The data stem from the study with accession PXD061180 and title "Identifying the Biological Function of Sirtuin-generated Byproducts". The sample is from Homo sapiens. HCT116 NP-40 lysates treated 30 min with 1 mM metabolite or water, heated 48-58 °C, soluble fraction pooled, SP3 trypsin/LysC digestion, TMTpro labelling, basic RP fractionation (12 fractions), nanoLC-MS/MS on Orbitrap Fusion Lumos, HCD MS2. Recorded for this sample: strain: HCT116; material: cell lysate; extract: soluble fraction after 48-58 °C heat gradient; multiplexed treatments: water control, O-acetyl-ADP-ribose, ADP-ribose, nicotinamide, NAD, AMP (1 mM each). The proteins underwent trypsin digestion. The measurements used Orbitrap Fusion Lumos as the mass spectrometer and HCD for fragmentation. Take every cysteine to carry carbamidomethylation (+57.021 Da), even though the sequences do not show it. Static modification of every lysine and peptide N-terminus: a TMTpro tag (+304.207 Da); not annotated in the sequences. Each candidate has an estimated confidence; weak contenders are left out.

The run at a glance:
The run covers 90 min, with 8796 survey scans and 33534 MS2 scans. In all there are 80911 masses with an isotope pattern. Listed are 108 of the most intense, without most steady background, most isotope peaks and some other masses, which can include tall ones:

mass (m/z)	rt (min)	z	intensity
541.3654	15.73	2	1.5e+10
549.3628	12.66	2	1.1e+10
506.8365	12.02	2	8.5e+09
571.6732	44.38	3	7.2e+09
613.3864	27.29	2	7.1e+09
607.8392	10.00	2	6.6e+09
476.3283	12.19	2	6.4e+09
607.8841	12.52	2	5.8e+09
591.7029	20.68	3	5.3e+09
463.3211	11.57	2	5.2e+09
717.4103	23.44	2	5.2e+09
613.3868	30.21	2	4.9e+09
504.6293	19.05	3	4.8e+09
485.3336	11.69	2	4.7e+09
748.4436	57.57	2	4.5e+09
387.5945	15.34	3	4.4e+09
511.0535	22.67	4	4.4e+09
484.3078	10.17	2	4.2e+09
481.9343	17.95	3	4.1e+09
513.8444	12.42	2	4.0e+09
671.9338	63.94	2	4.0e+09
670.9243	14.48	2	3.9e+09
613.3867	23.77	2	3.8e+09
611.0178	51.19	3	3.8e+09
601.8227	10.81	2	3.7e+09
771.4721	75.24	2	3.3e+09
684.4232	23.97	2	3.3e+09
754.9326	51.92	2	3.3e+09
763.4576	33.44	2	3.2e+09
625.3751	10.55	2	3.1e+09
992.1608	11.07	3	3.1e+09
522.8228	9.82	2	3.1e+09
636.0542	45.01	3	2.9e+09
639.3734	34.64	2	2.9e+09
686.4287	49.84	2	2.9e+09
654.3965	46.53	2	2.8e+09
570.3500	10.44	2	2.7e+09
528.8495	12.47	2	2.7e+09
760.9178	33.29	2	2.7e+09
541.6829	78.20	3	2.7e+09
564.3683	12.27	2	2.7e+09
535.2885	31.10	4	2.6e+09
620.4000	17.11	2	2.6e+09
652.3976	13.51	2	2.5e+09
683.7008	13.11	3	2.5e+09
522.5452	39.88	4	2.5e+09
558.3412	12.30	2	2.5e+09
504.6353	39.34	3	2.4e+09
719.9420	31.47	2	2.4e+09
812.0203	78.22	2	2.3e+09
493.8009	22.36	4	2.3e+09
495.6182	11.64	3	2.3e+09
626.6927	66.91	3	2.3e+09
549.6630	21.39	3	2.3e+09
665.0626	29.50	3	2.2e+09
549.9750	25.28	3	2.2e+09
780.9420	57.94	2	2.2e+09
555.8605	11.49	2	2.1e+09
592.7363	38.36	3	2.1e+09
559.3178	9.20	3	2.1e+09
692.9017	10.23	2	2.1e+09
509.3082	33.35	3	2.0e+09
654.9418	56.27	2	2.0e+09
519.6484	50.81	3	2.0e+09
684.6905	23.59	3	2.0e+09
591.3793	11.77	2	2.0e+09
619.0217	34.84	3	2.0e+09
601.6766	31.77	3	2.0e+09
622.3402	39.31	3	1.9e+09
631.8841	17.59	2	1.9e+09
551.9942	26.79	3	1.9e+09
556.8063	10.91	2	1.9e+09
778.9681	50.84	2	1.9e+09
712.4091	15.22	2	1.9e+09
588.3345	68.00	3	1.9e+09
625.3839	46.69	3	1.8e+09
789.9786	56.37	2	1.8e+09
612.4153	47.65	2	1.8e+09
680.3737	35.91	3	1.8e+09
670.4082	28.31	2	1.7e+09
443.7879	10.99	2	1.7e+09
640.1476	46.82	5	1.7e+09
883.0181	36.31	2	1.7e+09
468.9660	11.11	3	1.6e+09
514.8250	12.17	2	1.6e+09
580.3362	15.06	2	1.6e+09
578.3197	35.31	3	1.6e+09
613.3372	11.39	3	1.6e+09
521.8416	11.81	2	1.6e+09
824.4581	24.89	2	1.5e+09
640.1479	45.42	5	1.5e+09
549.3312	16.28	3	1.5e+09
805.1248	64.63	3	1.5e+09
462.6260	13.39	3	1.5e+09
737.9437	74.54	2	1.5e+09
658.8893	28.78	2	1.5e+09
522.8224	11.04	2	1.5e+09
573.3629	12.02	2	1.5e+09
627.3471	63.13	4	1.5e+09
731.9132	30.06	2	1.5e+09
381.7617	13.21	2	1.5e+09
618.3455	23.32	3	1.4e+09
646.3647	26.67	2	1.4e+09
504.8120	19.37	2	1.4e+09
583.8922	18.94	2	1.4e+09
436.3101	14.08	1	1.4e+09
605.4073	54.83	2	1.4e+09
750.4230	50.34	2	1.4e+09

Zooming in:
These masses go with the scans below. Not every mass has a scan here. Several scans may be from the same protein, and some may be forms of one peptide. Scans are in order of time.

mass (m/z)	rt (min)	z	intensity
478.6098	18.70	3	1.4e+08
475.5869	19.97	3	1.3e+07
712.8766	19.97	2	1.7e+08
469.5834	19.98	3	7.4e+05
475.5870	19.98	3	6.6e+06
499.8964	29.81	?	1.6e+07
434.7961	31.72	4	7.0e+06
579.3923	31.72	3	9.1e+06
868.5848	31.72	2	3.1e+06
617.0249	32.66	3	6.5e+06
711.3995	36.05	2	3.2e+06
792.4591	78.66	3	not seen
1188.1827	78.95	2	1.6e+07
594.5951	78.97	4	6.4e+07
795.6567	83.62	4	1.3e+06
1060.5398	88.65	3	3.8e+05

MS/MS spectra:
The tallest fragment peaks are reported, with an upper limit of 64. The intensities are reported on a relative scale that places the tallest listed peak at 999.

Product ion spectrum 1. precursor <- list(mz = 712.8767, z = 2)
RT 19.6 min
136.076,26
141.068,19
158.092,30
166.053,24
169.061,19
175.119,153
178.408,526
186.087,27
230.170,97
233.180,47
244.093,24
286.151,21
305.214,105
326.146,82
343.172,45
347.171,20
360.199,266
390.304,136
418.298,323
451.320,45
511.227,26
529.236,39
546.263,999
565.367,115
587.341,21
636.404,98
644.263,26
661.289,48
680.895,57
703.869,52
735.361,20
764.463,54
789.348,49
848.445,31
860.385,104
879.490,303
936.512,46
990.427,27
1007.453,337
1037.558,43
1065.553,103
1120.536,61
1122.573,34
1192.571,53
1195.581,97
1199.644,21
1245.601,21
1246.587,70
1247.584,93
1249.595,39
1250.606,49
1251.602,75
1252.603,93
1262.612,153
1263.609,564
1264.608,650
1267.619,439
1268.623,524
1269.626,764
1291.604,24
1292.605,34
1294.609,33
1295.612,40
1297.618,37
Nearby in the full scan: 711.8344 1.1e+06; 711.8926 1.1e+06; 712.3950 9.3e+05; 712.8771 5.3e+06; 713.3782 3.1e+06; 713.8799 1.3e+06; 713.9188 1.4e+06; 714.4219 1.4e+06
Marked peaks: 175.119: y1 +R; 360.199: y3 +GQ; 546.263: y5 +GE; 661.289: y6 +D; 789.348: y7 +Q; 860.385: y8 +A; 1007.453: y9 +F; 418.298: b1 +I; 565.367: b2 +F; 636.404: b3 +A; 764.463: b4 +Q; 879.490: b5 +D; 936.512: b6 +G; 1065.553: b7 +E; 1122.573: b8 +G; 158.092: y1-NH3; 286.151: y2-NH3; 343.172: y3-NH3; 529.236: y5-NH3; 644.263: y6-NH3; 990.427: y9-NH3; 390.304: a1; 1037.558: a7; 703.869: precursor-H2O++; 244.093: int. GEG; 347.171: int. FAQ; 305.214: cleaved tag
Proposed peptide: IFAQDGEGQR
Assignment confidence: 99%
Alternative assignments: -
From: Filamin-B (FLNB, O75369)

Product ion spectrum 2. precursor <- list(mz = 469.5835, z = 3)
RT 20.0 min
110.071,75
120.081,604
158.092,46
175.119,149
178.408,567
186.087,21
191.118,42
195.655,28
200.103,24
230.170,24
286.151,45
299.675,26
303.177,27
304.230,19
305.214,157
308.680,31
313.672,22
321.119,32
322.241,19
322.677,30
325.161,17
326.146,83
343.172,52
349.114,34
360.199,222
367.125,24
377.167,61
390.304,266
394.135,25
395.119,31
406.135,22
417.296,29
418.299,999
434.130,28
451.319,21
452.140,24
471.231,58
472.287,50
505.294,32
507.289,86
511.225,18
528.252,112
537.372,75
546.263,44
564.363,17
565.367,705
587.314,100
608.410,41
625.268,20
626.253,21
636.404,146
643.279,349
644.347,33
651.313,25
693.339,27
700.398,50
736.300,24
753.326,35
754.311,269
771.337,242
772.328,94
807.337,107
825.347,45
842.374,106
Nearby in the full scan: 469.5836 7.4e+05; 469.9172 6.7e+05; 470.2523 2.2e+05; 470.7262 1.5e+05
Compared with scan 1, this peptide measures about 18.01 Da lighter. Shared peaks include scan 1's b1, b2, b3, y1 and y3. Shifted by that mass: scan 1's y5 to 528.252, y6 to 643.279, y7 to 771.337, y8 to 842.374.
Marked peaks: 175.119: y1 +R; 303.177: y2 +Q; 360.199: y3 +G; 471.231: y4 +E(-h2o); 528.252: y5 +G; 643.279: y6 +D; 771.337: y7 +Q; 842.374: y8 +A; 418.299: b1 +I; 565.367: b2 +F; 636.404: b3 +A; 158.092: y1-NH3; 286.151: y2-NH3; 343.172: y3-NH3; 511.225: y5-NH3; 625.268: y6-H2O; 626.253: y6-NH3; 753.326: y7-H2O; 754.311: y7-NH3; 377.167: y7-H2O++; 825.347: y8-NH3; 390.304: a1; 537.372: a2; 608.410: a3; 186.087: int. GQ; 200.103: int. AQ; 120.081: immonium F; 305.214: cleaved tag
Proposed peptide: IFAQDGE(-h2o)GQR
Assignment confidence: 65%
Alternative assignments: IFAQD(-h2o)GEGQR [25%]
Same sequence; the site is what is uncertain.
From: Filamin-B (FLNB, O75369)

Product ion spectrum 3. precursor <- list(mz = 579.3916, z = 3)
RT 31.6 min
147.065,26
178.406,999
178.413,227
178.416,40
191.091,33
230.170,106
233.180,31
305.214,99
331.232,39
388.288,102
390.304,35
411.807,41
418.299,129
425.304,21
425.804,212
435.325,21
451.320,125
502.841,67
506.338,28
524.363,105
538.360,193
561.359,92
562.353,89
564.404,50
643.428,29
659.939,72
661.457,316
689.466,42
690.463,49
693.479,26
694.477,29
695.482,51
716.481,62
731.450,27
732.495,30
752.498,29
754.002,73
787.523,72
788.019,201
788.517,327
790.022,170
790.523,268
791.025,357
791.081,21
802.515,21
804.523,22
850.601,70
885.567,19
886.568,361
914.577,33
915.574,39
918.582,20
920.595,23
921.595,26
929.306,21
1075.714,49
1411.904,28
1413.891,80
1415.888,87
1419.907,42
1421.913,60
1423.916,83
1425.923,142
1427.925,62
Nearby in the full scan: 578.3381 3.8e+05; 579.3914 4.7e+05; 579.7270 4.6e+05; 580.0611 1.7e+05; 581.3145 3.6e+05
Marked peaks: 451.320: y1 +K; 564.404: y2 +L; 661.457: y3 +P; 331.232: y3++; 732.495: y4 +A; 886.568: y6 +PG; 659.939: y7++ +K; 418.299: b1 +L; 850.601: b2 +K; 425.804: b2++; 502.841: b4++ +PG; 1075.714: b5 +A; 538.360: b5++; 643.428: b7++ +PL; 390.304: a1; 305.214: cleaved tag
Proposed peptide: LKPGAPLK
Assignment confidence: 99%
Alternative assignments: -
From: Filamin-B (FLNB, O75369)

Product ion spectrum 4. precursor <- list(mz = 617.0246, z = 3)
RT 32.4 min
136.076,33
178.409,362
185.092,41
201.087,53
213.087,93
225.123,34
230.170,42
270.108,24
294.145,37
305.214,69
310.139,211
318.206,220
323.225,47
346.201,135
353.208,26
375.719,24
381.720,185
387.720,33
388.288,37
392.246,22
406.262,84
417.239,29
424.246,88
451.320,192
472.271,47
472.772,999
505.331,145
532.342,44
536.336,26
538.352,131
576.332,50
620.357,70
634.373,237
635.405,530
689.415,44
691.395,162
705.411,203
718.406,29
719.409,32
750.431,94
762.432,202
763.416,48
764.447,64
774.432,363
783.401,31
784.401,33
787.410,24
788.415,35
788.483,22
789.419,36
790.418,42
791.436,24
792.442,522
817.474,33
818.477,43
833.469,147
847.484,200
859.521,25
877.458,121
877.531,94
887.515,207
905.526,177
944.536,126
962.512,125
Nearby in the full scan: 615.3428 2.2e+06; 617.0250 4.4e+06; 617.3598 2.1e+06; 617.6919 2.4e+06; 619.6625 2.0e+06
Marked peaks: 451.320: y1 +K; 538.352: y2 +S; 635.405: y3 +P; 318.206: y3++; 750.431: y4 +D; 375.719: y4++; 847.484: y5 +P; 424.246: y5++; 944.536: y6 +P; 472.772: y6++; 406.262: b1 +T; 505.331: b2 +V; 634.373: b3 +E; 705.411: b4 +A; 792.442: b5 +S; 905.526: b6 +L; 774.432: b5-H2O; 887.515: b6-H2O; 764.447: a5; 877.531: a6; 185.092: int. PS; 201.087: int. EA; 213.087: int. PD; 310.139: int. PPD; 305.214: cleaved tag
Proposed peptide: TVEASLPPDPSK
Assignment confidence: 99%
Alternative assignments: -
From: Filamin-B (FLNB, O75369)

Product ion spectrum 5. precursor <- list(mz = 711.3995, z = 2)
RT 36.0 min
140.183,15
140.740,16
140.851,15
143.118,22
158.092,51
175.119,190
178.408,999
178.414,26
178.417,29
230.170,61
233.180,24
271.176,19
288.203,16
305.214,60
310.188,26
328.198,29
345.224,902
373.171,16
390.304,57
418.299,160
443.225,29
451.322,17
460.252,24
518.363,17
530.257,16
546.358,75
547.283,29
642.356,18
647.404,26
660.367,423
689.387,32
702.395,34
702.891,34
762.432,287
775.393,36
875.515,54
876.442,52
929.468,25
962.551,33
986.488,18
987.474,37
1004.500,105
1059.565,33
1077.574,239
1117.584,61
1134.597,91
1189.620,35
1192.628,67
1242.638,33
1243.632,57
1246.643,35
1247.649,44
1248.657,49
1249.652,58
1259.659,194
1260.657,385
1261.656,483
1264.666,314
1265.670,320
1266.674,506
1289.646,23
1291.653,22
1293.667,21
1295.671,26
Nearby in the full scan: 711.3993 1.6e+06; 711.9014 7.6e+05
Marked peaks: 175.119: y1 +R; 288.203: y2 +L; 345.224: y3 +G; 460.252: y4 +D; 547.283: y5 +S; 660.367: y6 +L; 775.393: y7 +D; 876.442: y8 +T; 1004.500: y9 +Q; 418.299: b1 +L; 546.358: b2 +Q; 647.404: b3 +T; 762.432: b4 +D; 875.515: b5 +L; 962.551: b6 +S; 1077.574: b7 +D; 1134.597: b8 +G; 158.092: y1-NH3; 271.176: y2-NH3; 328.198: y3-NH3; 443.225: y4-NH3; 530.257: y5-NH3; 642.356: y6-H2O; 986.488: y9-H2O; 987.474: y9-NH3; 1059.565: b7-H2O; 390.304: a1; 518.363: a2; 702.395: precursor-H2O++; 702.891: precursor-NH3++; 373.171: int. LSDG; 305.214: cleaved tag
Proposed peptide: LQTDLSDGLR
Assignment confidence: 99%
Alternative assignments: -
From: Filamin-B (FLNB, O75369) (or a close relative)

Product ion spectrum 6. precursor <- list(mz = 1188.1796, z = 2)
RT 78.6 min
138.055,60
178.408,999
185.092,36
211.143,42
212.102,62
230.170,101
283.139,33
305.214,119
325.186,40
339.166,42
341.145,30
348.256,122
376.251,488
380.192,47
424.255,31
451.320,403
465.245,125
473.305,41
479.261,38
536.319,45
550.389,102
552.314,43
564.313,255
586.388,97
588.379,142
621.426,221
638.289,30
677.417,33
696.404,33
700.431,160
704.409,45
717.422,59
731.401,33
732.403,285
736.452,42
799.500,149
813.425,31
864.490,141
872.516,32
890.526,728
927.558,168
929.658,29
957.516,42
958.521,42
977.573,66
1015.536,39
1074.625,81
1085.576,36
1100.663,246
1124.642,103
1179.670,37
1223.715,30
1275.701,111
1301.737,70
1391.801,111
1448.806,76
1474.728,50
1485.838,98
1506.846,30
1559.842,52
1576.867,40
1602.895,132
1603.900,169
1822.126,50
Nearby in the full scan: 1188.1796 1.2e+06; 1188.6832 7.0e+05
Marked peaks: 451.320: y1 +K; 550.389: y2 +V; 621.426: y3 +A; 736.452: y4 +D; 890.526: y6 +PG; 1100.663: y8 +PL; 1301.737: y10 +NS; 1448.806: y11 +F; 1576.867: y12 +Q; 376.251: b1 +A; 473.305: b2 +P; 586.388: b3 +L; 700.431: b4 +N; 799.500: b5 +V; 927.558: b6 +Q; 1074.625: b7 +F; 1275.701: b9 +NS; 1485.838: b11 +PL; 872.516: y6-H2O; 1559.842: y12-NH3; 348.256: a1; 1179.670: precursor-NH3++; 185.092: int. SP; 211.143: int. PL; 325.186: int. PLN; 341.145: int. PGDA; 424.255: int. PLNV; 552.314: int. PLNVQ; 305.214: cleaved tag
Proposed peptide: APLNVQFNSPLPGDAVK
Assignment confidence: 99%
Alternative assignments: -
From: Filamin-B (FLNB, O75369)

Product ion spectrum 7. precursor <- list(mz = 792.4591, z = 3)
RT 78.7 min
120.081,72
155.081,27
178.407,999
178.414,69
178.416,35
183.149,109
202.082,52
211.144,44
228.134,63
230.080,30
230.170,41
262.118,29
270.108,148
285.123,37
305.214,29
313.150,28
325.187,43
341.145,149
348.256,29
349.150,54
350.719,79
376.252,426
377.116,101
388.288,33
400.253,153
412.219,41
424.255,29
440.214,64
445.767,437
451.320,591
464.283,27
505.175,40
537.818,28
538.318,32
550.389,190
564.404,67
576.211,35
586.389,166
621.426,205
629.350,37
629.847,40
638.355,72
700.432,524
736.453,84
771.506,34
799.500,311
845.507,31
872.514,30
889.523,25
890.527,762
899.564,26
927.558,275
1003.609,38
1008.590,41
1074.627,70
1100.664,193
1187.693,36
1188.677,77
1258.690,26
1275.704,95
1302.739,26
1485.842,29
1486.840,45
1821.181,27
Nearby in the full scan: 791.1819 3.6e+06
Same neutral mass as scan 6, at another charge and at about the same time. Recurring here: scan 6's b9, b11, y1, y2, y3, y4, y6 and y8.
Marked peaks: 451.320: y1 +K; 550.389: y2 +V; 621.426: y3 +A; 736.453: y4 +D; 890.527: y6 +PG; 445.767: y6++; 1003.609: y7 +L; 1100.664: y8 +P; 1187.693: y9 +S; 376.252: b1 +A; 586.389: b3 +PL; 700.432: b4 +N; 799.500: b5 +V; 927.558: b6 +Q; 1074.627: b7 +F; 1188.677: b8 +N; 1275.704: b9 +S; 1485.842: b11 +PL; 872.514: y6-H2O; 348.256: a1; 771.506: a5; 899.564: a6; 155.081: int. PG; 183.149: int. PL-CO; 202.082: int. NS; 211.144: int. PL; 228.134: int. LN; 262.118: int. FN; 270.108: int. PGD; 325.187: int. PLN; 341.145: int. PGDA; 349.150: int. FNS; 412.219: int. NSPL; 424.255: int. PLNV; 440.214: int. PGDAV; 120.081: immonium F; 305.214: cleaved tag; 1486.840: b11 13C
Proposed peptide: APLNVQFNSPLPGDAVK
Assignment confidence: 99%
Alternative assignments: -
From: Filamin-B (FLNB, O75369)

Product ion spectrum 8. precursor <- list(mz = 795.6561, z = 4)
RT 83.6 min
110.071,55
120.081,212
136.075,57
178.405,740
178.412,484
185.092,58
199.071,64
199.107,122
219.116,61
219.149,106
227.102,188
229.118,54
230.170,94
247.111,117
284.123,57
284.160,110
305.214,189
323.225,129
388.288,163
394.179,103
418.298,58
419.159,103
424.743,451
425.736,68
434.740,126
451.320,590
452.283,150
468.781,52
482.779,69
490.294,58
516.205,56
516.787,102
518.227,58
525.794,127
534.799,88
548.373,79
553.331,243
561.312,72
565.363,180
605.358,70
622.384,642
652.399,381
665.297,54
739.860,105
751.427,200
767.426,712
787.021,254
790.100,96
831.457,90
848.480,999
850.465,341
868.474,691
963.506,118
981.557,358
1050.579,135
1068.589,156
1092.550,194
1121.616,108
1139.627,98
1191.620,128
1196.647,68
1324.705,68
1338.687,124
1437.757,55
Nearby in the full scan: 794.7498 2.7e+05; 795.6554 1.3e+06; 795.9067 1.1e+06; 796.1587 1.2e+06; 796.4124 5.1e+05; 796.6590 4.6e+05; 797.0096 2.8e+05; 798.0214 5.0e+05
Marked peaks: 451.320: y1 +K; 565.363: y2 +N; 622.384: y3 +G; 751.427: y4 +E; 848.480: y5 +P; 424.743: y5++; 963.506: y6 +D; 1092.550: y7 +E; 1191.620: y8 +V; 1338.687: y9 +F; 1437.757: y10 +V; 452.283: b1 +F; 553.331: b2 +T; 652.399: b3 +V; 767.426: b4 +D; 868.474: b5 +T; 981.557: b6 +I; 1068.589: b7 +S; 1139.627: b8 +A; 1196.647: b9 +G; 1324.705: b10 +Q; 605.358: y3-NH3; 831.457: y5-NH3; 850.465: b5-H2O; 1050.579: b7-H2O; 1121.616: b8-H2O; 199.107: int. PE-CO; 219.116: int. VM(ox)-CO; 227.102: int. PE; 229.118: int. VE; 247.111: int. VM(ox); 284.123: int. PEG; 394.179: int. M(ox)VF; 419.159: int. GDVM(ox); 120.081: immonium F; 305.214: cleaved tag
Proposed peptide: FTVDTISAGQGDVM(ox)VFVEDPEGNK
Assignment confidence: 99%
Alternative assignments: -
From: Filamin-B (FLNB, O75369)

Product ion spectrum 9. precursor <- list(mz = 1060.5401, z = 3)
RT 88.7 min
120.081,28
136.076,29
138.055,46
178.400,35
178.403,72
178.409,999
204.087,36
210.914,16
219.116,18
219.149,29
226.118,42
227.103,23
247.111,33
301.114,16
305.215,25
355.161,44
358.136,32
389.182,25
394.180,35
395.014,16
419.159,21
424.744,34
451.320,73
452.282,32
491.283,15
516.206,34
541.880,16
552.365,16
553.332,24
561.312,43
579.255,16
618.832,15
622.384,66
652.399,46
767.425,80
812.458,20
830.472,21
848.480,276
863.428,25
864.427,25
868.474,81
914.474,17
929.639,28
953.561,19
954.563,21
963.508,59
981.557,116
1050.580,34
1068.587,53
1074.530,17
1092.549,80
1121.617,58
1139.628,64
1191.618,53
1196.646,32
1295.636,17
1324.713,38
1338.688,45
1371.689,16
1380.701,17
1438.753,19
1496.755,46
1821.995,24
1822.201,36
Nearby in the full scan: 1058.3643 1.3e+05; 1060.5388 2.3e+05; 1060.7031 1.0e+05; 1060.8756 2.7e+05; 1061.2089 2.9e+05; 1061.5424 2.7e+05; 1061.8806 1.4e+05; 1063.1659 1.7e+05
The same neutral mass as scan 8, at another charge, but 5 min later. Shared peaks include that scan's y1, y3, y5, y5++, y6, y7, y8 and y9.
Marked peaks: 451.320: y1 +K; 622.384: y3 +GN; 848.480: y5 +PE; 424.744: y5++; 963.508: y6 +D; 1092.549: y7 +E; 1191.618: y8 +V; 1338.688: y9 +F; 452.282: b1 +F; 553.332: b2 +T; 652.399: b3 +V; 767.425: b4 +D; 868.474: b5 +T; 981.557: b6 +I; 1068.587: b7 +S; 1139.628: b8 +A; 1196.646: b9 +G; 1324.713: b10 +Q; 1496.755: b12 +GD; 830.472: y5-H2O; 1074.530: y7-H2O; 1050.580: b7-H2O; 1121.617: b8-H2O; 953.561: a6; 219.116: int. VM(ox)-CO; 227.103: int. PE; 247.111: int. VM(ox); 301.114: int. QGD; 358.136: int. GQGD; 394.180: int. M(ox)VF; 419.159: int. GDVM(ox); 120.081: immonium F; 305.215: cleaved tag; 954.563: a6 13C
Proposed peptide: FTVDTISAGQGDVM(ox)VFVEDPEGNK
Assignment confidence: 99%
Alternative assignments: -
From: Filamin-B (FLNB, O75369)

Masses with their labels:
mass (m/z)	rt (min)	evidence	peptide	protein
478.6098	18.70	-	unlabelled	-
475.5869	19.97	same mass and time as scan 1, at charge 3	IFAQDGEGQR	FLNB
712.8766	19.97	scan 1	IFAQDGEGQR	FLNB
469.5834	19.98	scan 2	IFAQDGE(-h2o)GQR (site uncertain)	FLNB
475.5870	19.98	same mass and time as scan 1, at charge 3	IFAQDGEGQR	FLNB
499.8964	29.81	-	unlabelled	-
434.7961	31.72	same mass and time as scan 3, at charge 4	LKPGAPLK	FLNB
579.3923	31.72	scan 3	LKPGAPLK	FLNB
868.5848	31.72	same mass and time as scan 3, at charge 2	LKPGAPLK	FLNB
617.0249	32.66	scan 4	TVEASLPPDPSK	FLNB
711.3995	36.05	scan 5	LQTDLSDGLR	FLNB (or a close relative)
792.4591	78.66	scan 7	APLNVQFNSPLPGDAVK	FLNB
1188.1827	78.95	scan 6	APLNVQFNSPLPGDAVK	FLNB
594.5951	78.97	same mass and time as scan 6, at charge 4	APLNVQFNSPLPGDAVK	FLNB
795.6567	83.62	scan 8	FTVDTISAGQGDVM(ox)VFVEDPEGNK	FLNB
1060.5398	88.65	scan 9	FTVDTISAGQGDVM(ox)VFVEDPEGNK	FLNB

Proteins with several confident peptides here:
- Scans 1, 2, 3, 4, 5, 6, 7, 8 and 9: 6 peptides of Filamin-B (FLNB, O75369). These scans cover residues 40-49, 242-249, 277-300, 682-691, 878-894 and 1031-1042 of its 2602 residues. 1 of the peptides could also come from a close relative.